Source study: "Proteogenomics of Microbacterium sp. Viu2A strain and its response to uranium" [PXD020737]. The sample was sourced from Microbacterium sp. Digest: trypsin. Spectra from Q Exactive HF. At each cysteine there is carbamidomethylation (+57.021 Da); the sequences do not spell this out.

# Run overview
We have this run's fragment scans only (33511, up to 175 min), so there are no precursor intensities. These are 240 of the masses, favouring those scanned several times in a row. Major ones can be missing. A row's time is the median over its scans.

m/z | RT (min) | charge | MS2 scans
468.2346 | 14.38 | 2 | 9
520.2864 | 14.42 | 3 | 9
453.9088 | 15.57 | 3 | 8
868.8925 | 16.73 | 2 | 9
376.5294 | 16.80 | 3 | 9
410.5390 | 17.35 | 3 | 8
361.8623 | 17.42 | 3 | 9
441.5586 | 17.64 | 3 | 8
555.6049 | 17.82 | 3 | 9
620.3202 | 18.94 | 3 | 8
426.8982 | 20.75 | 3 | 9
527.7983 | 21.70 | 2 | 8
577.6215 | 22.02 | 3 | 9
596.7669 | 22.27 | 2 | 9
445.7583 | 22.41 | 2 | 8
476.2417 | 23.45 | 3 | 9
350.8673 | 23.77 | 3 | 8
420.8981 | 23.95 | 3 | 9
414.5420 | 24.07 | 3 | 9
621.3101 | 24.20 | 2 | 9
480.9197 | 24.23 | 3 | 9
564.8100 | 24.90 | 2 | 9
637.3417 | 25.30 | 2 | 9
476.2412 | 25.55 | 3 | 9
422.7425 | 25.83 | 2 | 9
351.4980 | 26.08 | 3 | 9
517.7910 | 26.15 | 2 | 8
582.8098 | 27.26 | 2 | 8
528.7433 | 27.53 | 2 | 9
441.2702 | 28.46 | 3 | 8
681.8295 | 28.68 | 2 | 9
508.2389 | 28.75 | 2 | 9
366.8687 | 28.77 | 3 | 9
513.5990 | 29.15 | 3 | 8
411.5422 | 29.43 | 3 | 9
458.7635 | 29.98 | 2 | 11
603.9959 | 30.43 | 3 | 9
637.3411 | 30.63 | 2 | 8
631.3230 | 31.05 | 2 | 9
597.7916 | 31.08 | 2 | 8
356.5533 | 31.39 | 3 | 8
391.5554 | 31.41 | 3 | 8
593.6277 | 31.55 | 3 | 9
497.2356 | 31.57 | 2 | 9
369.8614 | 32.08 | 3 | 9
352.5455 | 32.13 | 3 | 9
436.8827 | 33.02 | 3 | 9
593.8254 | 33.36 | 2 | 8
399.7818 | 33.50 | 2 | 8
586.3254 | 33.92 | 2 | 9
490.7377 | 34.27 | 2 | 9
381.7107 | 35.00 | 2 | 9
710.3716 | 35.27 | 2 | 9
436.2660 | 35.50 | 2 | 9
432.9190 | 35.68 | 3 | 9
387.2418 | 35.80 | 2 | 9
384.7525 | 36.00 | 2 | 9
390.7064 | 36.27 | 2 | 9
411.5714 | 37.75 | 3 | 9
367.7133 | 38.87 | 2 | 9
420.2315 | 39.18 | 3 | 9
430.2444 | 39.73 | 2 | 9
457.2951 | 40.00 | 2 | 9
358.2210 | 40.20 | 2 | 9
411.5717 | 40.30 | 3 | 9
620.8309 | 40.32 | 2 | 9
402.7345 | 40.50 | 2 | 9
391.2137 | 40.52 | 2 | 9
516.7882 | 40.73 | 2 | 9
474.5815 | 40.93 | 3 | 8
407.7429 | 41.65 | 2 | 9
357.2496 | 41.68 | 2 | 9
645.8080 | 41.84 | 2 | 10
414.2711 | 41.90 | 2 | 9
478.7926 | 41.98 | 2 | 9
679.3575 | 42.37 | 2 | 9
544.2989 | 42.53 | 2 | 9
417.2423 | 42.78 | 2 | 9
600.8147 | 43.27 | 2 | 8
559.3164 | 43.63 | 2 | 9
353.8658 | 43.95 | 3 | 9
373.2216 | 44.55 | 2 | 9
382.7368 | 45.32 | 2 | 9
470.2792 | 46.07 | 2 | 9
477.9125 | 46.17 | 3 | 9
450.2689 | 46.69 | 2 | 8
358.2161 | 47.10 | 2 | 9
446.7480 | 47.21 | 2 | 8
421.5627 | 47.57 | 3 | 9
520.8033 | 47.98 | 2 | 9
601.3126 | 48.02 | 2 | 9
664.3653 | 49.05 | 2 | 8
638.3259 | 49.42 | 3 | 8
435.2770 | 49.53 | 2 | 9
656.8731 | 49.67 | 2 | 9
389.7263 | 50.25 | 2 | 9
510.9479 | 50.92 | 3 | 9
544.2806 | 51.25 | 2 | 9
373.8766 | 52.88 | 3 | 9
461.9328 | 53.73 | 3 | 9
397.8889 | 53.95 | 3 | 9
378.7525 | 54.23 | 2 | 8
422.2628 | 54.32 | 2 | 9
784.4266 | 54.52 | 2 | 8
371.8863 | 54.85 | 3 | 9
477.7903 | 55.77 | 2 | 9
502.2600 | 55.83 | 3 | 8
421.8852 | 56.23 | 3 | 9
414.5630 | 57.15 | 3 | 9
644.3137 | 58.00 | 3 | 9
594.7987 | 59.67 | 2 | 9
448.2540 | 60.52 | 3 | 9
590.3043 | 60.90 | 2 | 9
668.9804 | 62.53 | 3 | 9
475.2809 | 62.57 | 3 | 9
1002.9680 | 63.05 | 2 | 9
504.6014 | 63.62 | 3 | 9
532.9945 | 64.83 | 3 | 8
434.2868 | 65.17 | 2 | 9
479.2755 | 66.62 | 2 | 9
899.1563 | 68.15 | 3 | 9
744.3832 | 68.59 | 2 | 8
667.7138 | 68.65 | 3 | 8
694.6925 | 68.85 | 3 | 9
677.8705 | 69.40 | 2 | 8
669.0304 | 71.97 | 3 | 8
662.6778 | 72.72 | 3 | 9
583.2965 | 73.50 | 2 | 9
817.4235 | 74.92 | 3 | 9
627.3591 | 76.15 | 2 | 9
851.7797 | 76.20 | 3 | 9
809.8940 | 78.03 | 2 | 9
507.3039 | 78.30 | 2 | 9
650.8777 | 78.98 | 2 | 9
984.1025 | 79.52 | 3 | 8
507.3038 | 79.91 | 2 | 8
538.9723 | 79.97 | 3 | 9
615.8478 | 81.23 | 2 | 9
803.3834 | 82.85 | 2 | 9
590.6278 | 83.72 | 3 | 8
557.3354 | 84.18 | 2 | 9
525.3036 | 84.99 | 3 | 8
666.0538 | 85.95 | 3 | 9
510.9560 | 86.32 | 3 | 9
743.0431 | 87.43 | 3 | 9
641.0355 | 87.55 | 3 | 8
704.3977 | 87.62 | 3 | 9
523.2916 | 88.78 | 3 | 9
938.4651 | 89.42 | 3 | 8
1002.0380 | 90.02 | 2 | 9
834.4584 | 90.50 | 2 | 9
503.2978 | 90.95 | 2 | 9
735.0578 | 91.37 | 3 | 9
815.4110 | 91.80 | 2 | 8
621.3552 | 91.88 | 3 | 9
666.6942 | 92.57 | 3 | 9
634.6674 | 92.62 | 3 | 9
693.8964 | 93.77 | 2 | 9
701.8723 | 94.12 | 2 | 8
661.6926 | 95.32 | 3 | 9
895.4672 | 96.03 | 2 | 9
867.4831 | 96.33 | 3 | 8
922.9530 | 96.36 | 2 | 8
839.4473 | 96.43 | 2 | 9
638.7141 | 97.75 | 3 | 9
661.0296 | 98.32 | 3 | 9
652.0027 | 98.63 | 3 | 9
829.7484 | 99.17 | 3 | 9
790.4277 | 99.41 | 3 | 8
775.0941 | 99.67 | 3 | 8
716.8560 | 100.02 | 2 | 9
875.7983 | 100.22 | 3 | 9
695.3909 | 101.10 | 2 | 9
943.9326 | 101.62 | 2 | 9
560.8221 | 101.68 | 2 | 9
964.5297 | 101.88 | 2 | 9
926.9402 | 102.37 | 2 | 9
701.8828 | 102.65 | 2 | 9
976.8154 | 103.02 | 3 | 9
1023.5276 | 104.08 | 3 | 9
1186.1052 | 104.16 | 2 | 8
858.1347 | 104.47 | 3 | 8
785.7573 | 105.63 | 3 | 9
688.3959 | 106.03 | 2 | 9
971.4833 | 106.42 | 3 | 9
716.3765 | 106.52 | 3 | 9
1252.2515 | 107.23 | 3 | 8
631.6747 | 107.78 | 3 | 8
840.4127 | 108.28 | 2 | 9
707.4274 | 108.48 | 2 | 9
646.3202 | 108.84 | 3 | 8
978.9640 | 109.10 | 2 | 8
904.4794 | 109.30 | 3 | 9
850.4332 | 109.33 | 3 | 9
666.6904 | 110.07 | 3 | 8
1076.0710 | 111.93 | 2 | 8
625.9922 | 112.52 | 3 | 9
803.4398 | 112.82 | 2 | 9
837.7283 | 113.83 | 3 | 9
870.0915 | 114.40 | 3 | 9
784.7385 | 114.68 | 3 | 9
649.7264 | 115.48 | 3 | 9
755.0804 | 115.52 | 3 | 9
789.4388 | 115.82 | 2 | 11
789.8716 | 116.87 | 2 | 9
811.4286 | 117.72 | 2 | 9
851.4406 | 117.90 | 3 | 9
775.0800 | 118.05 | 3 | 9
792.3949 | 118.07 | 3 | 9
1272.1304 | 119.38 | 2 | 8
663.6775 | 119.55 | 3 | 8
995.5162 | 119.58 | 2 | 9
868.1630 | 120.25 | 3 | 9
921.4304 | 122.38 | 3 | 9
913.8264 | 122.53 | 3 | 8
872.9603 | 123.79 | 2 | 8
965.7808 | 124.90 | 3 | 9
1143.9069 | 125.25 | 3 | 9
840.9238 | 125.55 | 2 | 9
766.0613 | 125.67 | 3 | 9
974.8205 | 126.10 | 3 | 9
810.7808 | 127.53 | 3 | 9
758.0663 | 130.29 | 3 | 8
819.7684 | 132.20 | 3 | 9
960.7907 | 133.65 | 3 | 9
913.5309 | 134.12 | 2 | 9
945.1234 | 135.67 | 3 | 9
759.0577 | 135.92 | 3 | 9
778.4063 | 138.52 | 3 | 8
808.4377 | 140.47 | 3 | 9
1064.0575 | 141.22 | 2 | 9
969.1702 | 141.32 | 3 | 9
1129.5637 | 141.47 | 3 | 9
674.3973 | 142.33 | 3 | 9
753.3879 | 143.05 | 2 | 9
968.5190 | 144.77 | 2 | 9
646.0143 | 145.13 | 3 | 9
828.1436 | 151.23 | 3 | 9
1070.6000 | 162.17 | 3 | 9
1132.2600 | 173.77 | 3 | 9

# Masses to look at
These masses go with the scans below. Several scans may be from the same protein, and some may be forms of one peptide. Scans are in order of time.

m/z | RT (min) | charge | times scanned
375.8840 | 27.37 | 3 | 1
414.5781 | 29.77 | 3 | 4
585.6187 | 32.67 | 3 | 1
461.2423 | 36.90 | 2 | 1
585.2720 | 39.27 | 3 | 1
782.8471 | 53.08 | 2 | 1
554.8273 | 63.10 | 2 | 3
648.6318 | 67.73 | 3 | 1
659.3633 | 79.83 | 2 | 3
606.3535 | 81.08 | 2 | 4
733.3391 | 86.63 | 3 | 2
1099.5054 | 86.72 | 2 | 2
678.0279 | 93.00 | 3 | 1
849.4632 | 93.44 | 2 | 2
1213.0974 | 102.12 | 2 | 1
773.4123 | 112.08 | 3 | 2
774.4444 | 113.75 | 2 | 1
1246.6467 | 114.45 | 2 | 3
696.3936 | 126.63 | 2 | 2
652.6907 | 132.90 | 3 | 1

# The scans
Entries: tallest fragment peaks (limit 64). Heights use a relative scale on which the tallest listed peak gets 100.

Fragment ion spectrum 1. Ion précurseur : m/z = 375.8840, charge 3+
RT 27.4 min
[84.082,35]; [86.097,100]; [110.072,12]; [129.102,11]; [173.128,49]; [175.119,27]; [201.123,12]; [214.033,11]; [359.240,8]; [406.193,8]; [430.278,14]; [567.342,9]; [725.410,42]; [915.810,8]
Hits:
* LSTVSAHAALR | 99%
From: Putative pre-16S rRNA nuclease (MLI01_19110, A0A4Y4B5U9, Microbacterium maritypicum)
Peak identities:
- immonium L/I, 86.097
- a2, 173.128
- y7, 725.410
- y1, 175.119
- y4, 430.278
- immonium H, 110.072
- b2, 201.123
- y5, 567.342
- y3, 359.240

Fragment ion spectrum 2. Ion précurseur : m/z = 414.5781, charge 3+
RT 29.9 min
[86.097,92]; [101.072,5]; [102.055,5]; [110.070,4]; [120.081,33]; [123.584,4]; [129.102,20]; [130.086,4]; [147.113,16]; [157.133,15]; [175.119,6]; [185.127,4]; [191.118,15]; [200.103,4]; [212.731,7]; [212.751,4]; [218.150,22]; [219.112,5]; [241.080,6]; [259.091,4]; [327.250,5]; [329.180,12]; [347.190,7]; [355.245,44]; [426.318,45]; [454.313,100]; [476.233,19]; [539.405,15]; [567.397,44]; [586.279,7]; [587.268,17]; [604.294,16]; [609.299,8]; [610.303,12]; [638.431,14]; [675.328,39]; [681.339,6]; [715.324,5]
Hits:
* RVVVLAQEEAK | 99%
From: ATP-dependent Clp protease ATP-binding protein (F6W70_02015, A0A4Y4BBA9, Microbacterium maritypicum)
Peak identities:
- b4, 454.313
- immonium L/I, 86.097
- a4, 426.318
- b3, 355.245
- b5, 567.397
- y6, 675.328
- b2-NH3²⁺, 120.081
- y2, 218.150
- y1-H2O, 129.102
- y4, 476.233
- y5-NH3, 587.268
- y1, 147.113
- y5, 604.294
- a5, 539.405
- int LA-CO, 157.133
- b6, 638.431
- y3-H2O, 329.180
- y5-H2O, 586.279
- y3, 347.190
- int EE-H2O, 241.080
- immonium E, 102.055
- immonium Q, 101.072
- a3, 327.250
- y1-NH3, 130.086
- int EE, 259.091
- int AQ, 200.103
- int LA, 185.127

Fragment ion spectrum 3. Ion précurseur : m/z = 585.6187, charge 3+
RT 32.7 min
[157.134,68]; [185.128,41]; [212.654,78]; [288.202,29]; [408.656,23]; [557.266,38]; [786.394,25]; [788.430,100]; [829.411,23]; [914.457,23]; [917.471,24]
Hits:
* RLDDGHGSEGGAVSELR | 90%
From: Glycosyltransferase family 2 protein (F6W70_05895, A0AAD3X5U6, Microbacterium maritypicum)
Peak identities:
- y8, 788.430
- b5, 557.266
- y2, 288.202
- y9, 917.471

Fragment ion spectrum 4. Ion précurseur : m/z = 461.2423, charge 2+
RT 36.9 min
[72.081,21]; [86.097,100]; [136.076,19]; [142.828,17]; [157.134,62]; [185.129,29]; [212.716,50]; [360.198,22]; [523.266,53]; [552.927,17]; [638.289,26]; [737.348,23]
Hits:
* LAVDYGAGR | 99%
From: Prephenate dehydrogenase (F6W70_10685, A0AAD3X5V1, Microbacterium maritypicum)
Peak identities:
- immonium L/I, 86.097
- a2, 157.134
- y5, 523.266
- b2, 185.129
- y6, 638.289
- y7, 737.348
- y4, 360.198
- immonium V, 72.081
- immonium Y, 136.076

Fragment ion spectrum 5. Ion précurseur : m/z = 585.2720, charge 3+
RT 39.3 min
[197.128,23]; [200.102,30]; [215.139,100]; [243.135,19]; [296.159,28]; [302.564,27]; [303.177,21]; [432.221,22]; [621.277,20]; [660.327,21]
Hits:
* ELAAQADEEHLDEGAR | 90%
From: ROK family transcriptional regulator (NMQ05_00545, A0ACD4B6V8, Microbacterium maritypicum)
Peak identities:
- a2, 215.139
- int AQ, 200.102
- b3-H2O, 296.159
- y4, 432.221
- y6, 660.327
- y3, 303.177
- y11²⁺, 621.277
- b2, 243.135

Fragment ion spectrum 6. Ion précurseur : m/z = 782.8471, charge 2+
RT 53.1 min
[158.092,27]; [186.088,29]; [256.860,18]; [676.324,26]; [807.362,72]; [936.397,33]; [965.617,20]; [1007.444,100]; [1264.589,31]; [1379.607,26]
Hits:
* NADGSIAEMCGNGIR | 90%
From: Diaminopimelate epimerase (dapF, A0ACD4B236, Microbacterium maritypicum)
Peak identities:
- y9, 1007.444
- y7, 807.362
- y8, 936.397
- y12, 1264.589
- b2, 186.088
- a2, 158.092
- y6, 676.324
- y13, 1379.607

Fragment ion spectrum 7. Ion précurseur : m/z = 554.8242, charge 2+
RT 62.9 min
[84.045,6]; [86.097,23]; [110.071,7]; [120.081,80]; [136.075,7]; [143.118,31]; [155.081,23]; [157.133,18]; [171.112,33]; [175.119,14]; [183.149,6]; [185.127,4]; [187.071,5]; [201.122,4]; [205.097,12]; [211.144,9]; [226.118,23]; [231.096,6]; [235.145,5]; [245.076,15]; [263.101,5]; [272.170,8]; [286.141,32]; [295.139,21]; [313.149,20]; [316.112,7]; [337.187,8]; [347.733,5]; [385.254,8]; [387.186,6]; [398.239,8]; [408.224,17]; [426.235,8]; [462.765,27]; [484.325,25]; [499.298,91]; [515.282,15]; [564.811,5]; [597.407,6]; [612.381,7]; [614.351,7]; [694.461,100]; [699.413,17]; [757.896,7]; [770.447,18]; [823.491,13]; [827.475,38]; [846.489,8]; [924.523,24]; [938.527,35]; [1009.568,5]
Hits:
* VADEPIVLPR | 99%
From: Glycosyltransferase family 2 protein (F6W70_05895, A0AAD3X5U6, Microbacterium maritypicum)
Peak identities:
- y6, 694.461
- y8, 938.527
- b2, 171.112
- b3, 286.141
- a2, 143.118
- y4, 484.325
- immonium L/I, 86.097
- y1, 175.119
- y7, 823.491
- y2, 272.170
- y3, 385.254
- int ADE, 316.112
- immonium E-H2O, 84.045
- y5, 597.407
- y6²⁺, 347.733
- y9, 1009.568
Probably co-isolated: AIPGASIPLGGR, 2+, precursor 554.83. Ions: b2 185.127, y5 499.298, y6 612.381, y7 699.413, y8 770.447, y9 827.475, y10 924.523

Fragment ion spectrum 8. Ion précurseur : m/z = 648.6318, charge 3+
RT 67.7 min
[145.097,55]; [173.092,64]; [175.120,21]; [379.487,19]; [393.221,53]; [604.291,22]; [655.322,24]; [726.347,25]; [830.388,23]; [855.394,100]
Hits:
* TASKTDPECVEAFDFAR | 99%
From: NIPSNAP family protein (PWF71_14530, A0AAJ5VA74, Microbacterium maritypicum)
Peak identities:
- y7, 855.394
- b2, 173.092
- a2, 145.097
- y3, 393.221
- y6, 726.347
- y5, 655.322
- b8, 830.388
- b6, 604.291
- y1, 175.120

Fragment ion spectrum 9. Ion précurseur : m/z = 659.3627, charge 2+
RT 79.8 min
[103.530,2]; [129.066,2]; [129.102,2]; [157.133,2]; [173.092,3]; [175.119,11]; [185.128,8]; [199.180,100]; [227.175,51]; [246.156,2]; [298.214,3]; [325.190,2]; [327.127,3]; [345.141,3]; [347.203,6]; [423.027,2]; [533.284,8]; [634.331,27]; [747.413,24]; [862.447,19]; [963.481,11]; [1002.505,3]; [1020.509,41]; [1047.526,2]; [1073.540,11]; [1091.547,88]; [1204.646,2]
Hits:
* LLAGTDITWTAR | 99%
From: Universal stress protein (NMQ05_02110, A0ACD4B7J3, Microbacterium maritypicum)
Peak identities:
- a2, 199.180
- y10, 1091.547
- b2, 227.175
- y9, 1020.509
- y5, 634.331
- y6, 747.413
- y7, 862.447
- y8, 963.481
- y1, 175.119
- y10-H2O, 1073.540
- y4, 533.284
- int LA, 185.128
- y3, 347.203
- b3, 298.214
- y9-H2O, 1002.505
- int TA, 173.092
- int AGTD, 345.141
- int LA-CO, 157.133
- y2, 246.156
- int AG, 129.066

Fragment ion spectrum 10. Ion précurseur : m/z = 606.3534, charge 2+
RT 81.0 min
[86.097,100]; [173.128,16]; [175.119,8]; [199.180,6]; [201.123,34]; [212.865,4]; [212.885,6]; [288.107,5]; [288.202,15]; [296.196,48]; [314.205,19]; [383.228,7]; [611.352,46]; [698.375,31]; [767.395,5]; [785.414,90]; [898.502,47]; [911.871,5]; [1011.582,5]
Hits:
* LSILSSPPELR | 99%
From: ATP-dependent Clp protease ATP-binding protein (F6W70_02015, A0A4Y4BBA9, Microbacterium maritypicum)
Peak identities:
- immonium L/I, 86.097
- y7, 785.414
- b3-H2O, 296.196
- y8, 898.502
- y5, 611.352
- b2, 201.123
- y6, 698.375
- b3, 314.205
- a2, 173.128
- y2, 288.202
- y1, 175.119
- y9, 1011.582
- y7-H2O, 767.395

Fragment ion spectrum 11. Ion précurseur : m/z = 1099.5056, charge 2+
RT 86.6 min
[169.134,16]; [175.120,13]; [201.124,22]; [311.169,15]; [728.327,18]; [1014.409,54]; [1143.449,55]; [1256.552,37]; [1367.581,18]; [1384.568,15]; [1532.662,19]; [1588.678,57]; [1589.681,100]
Hits:
* DIAGGPVGFQIEGNDSTSYDR | 90%
From: ATP-dependent Clp protease ATP-binding protein (F6W70_02015, A0A4Y4BBA9, Microbacterium maritypicum)
Peak identities:
- y14 isotope, 1589.681
- y14, 1588.678
- y10, 1143.449
- y9, 1014.409
- y11, 1256.552
- a2, 201.124
- y6, 728.327
- y12-NH3, 1367.581
- int GGPV, 311.169
- y1, 175.120

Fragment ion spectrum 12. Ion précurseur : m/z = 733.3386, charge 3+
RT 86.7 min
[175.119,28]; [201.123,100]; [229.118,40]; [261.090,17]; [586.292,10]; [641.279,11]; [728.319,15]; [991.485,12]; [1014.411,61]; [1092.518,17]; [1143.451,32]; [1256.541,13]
Same neutral mass as scan 11, at another charge and at about the same time. The peaks in common include scan 11's y1, y6, y9, y10 and y11.
Hits:
* DIAGGPVGFQIEGNDSTSYDR | 90%
From: ATP-dependent Clp protease ATP-binding protein (F6W70_02015, A0A4Y4BBA9, Microbacterium maritypicum)
Peak identities:
- a2, 201.123
- y9, 1014.411
- b2, 229.118
- y10, 1143.451
- y1, 175.119
- y6, 728.319
- y11, 1256.541
- y5, 641.279

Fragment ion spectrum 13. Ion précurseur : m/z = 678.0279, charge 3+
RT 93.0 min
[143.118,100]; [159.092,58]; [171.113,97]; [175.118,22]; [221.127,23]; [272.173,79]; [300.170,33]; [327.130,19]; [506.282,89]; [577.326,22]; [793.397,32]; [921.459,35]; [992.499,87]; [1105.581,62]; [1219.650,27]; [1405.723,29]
Hits:
* VAEGSAIWLLAQDTAPHPR | 99%
From: Glycosyltransferase family 2 protein (F6W70_05895, A0AAD3X5U6, Microbacterium maritypicum)
Peak identities:
- a2, 143.118
- b2, 171.113
- y4, 506.282
- y9, 992.499
- y2, 272.173
- y10, 1105.581
- immonium W, 159.092
- y8, 921.459
- int IW, 300.170
- y7, 793.397
- y1, 175.118
- y5, 577.326

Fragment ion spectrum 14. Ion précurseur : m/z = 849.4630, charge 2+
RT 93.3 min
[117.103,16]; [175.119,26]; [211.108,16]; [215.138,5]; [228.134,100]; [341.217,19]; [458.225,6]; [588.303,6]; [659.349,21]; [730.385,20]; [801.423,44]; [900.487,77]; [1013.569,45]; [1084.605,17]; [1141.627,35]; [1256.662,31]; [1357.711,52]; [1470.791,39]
Hits:
* VQITDGAIVAAANLADR | 99%
From: ATP-dependent Clp protease ATP-binding protein (F6W70_02015, A0A4Y4BBA9, Microbacterium maritypicum)
Peak identities:
- b2, 228.134
- y9, 900.487
- y14, 1357.711
- y10, 1013.569
- y8, 801.423
- y15, 1470.791
- y12, 1141.627
- y13, 1256.662
- y1, 175.119
- y6, 659.349
- y7, 730.385
- b3, 341.217
- y11, 1084.605
- b2-NH3, 211.108
- int QITD, 458.225
- y5, 588.303
- int IT, 215.138

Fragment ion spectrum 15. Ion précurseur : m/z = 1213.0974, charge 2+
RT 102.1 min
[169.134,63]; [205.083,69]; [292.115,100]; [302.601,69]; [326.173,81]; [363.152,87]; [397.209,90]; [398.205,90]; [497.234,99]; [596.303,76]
Hits:
* DGGPVAVGVNTGGGAISGTPDLAVASGE | 60%
* anything else | 40%
From: ATP-dependent Clp protease ATP-binding protein (F6W70_02015, A0A4Y4BBA9, Microbacterium maritypicum), if the peptide is right
Peak identities:
- y3, 292.115
- b6, 497.234
- int PDLA, 397.209
- y4, 363.152
- int PDL, 326.173
- b7, 596.303
- y2, 205.083

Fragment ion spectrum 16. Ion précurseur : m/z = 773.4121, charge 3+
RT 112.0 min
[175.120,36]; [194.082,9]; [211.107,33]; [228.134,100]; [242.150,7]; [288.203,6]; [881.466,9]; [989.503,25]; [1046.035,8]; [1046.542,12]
Hits:
* VQITDGAIVAAANLADRYVSDR | 60%
* anything else | 40%
From: ATP-dependent Clp protease ATP-binding protein (F6W70_02015, A0A4Y4BBA9, Microbacterium maritypicum), if the peptide is right
Peak identities:
- b2, 228.134
- y1, 175.120
- b2-NH3, 211.107
- y19²⁺, 989.503
- y20²⁺ isotope, 1046.542
- y17²⁺, 881.466
- y20²⁺, 1046.035
- int QI, 242.150

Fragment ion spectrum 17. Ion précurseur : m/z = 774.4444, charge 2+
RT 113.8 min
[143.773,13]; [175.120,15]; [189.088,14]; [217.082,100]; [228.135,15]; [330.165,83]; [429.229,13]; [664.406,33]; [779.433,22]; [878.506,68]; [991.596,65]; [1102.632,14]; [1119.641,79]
Hits:
* SELVQIVDLFTKR | 99%
From: ATP-dependent Clp protease ATP-binding protein (F6W70_02015, A0A4Y4BBA9, Microbacterium maritypicum)
Peak identities:
- b2, 217.082
- b3, 330.165
- y9, 1119.641
- y7, 878.506
- y8, 991.596
- y5, 664.406
- y6, 779.433
- y1, 175.120
- int VQ, 228.135
- y9-NH3, 1102.632
- a2, 189.088
- b4, 429.229

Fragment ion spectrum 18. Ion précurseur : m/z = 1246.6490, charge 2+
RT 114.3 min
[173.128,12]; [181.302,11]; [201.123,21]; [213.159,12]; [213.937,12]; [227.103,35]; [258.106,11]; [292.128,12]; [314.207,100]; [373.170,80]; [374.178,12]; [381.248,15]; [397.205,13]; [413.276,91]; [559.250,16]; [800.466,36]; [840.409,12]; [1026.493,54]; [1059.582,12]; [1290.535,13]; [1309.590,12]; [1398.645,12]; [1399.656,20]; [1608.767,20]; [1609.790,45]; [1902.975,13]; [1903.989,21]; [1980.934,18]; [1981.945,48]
Hits:
* SILVVPLGESVPDEQKEIWPEQ | 90%
From: Universal stress protein (NMQ05_02110, A0ACD4B7J3, Microbacterium maritypicum)
Peak identities:
- b3, 314.207
- b4, 413.276
- y3, 373.170
- int PE, 227.103
- b2, 201.123
- y11 isotope, 1399.656
- y17, 1980.934
- y4, 559.250
- int PLGE, 397.205
- y11, 1398.645
- a2, 173.128
- int LV, 213.159
- y2-H2O, 258.106

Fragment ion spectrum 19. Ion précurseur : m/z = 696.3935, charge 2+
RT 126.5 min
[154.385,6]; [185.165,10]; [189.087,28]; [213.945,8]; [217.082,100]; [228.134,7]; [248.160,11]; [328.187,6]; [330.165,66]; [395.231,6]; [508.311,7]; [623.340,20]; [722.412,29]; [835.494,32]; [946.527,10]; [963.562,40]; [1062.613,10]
Against scan 17, this peptide measures about 156.10 Da lighter. The peaks in common include that scan's b2 and b3. Shifted by that mass: that scan's y5 to 508.311 (y4 here), y6 to 623.340 (y5 here), y7 to 722.412 (y6 here), y8 to 835.494 (y7 here).
Hits:
* SELVQIVDLFTK | 99%
From: ATP-dependent Clp protease ATP-binding protein (F6W70_02015, A0A4Y4BBA9, Microbacterium maritypicum)
Peak identities:
- b2, 217.082
- b3, 330.165
- y8, 963.562
- y7, 835.494
- y6, 722.412
- a2, 189.087
- y5, 623.340
- y2, 248.160
- y8-NH3, 946.527
- y9, 1062.613
- y4, 508.311
- int VQ, 228.134
- y3, 395.231
- int IVD, 328.187

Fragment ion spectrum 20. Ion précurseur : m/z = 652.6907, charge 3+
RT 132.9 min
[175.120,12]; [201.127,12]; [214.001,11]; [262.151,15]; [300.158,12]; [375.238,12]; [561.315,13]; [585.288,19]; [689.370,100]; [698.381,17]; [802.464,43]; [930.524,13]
Hits:
* LGDDALILSQQLGAWISR | 99%
From: Putative phenylacetic acid degradation protein PaaC/phenylacetate-CoA oxygenase, PaaI subunit (MLI01_12830, A0A4Y4B3R9, Microbacterium maritypicum)
Peak identities:
- y6, 689.370
- y7, 802.464
- b6, 585.288
- b7, 698.381
- y2, 262.151
- y4, 561.315
- y8, 930.524
- y1, 175.120
- int DAL, 300.158
- y3, 375.238

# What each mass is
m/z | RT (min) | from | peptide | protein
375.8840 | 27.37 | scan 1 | LSTVSAHAALR | Putative pre-16S rRNA nuclease (A0A4Y4B5U9)
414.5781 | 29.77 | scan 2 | RVVVLAQEEAK | ATP-dependent Clp protease ATP-binding protein (A0A4Y4BBA9)
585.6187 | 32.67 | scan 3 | RLDDGHGSEGGAVSELR | Glycosyltransferase family 2 protein (A0AAD3X5U6)
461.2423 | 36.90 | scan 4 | LAVDYGAGR | Prephenate dehydrogenase (A0AAD3X5V1)
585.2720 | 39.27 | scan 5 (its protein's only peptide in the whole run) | ELAAQADEEHLDEGAR | ROK family transcriptional regulator (A0ACD4B6V8) (rests on one peptide)
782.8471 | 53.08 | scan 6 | NADGSIAEMCGNGIR | dapF
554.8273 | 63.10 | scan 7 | VADEPIVLPR | Glycosyltransferase family 2 protein (A0AAD3X5U6)
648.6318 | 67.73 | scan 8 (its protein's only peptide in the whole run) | TASKTDPECVEAFDFAR | NIPSNAP family protein (A0AAJ5VA74) (rests on one peptide)
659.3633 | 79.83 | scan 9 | LLAGTDITWTAR | Universal stress protein (A0ACD4B7J3)
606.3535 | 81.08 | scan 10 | LSILSSPPELR | ATP-dependent Clp protease ATP-binding protein (A0A4Y4BBA9)
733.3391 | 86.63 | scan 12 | DIAGGPVGFQIEGNDSTSYDR | ATP-dependent Clp protease ATP-binding protein (A0A4Y4BBA9)
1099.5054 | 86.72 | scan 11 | DIAGGPVGFQIEGNDSTSYDR | ATP-dependent Clp protease ATP-binding protein (A0A4Y4BBA9)
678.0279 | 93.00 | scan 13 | VAEGSAIWLLAQDTAPHPR | Glycosyltransferase family 2 protein (A0AAD3X5U6)
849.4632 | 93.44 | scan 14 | VQITDGAIVAAANLADR | ATP-dependent Clp protease ATP-binding protein (A0A4Y4BBA9)
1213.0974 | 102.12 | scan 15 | DGGPVAVGVNTGGGAISGTPDLAVASGE (uncertain) | ATP-dependent Clp protease ATP-binding protein (A0A4Y4BBA9), if the peptide is right
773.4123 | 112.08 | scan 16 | VQITDGAIVAAANLADRYVSDR (uncertain) | ATP-dependent Clp protease ATP-binding protein (A0A4Y4BBA9), if the peptide is right
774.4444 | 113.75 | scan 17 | SELVQIVDLFTKR | ATP-dependent Clp protease ATP-binding protein (A0A4Y4BBA9)
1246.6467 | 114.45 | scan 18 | SILVVPLGESVPDEQKEIWPEQ | Universal stress protein (A0ACD4B7J3)
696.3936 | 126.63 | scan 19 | SELVQIVDLFTK | ATP-dependent Clp protease ATP-binding protein (A0A4Y4BBA9)
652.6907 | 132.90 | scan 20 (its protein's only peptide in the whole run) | LGDDALILSQQLGAWISR | Putative phenylacetic acid degradation protein PaaC/phenylacetate-CoA oxygenase, PaaI subunit (A0A4Y4B3R9) (rests on one peptide)

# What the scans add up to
- Scans 2, 10, 11, 12, 14, 17 and 19: 6 peptides of ATP-dependent Clp protease ATP-binding protein (F6W70_02015, A0A4Y4BBA9, Microbacterium maritypicum). These scans cover residues 11-21, 372-388, 412-422, 672-692 and 725-737 of its 844 residues. Scans 15 and 16 may belong here too.
- Scans 3, 7 and 13: 3 peptides of Glycosyltransferase family 2 protein (F6W70_05895, A0AAD3X5U6, Microbacterium maritypicum). These scans cover residues 82-100, 328-344 and 931-940 of its 1004 residues.
- Scans 9 and 18: 2 peptides of Universal stress protein (NMQ05_02110, A0ACD4B7J3, Microbacterium maritypicum). These scans cover residues 95-106 and 160-181 of its 181 residues.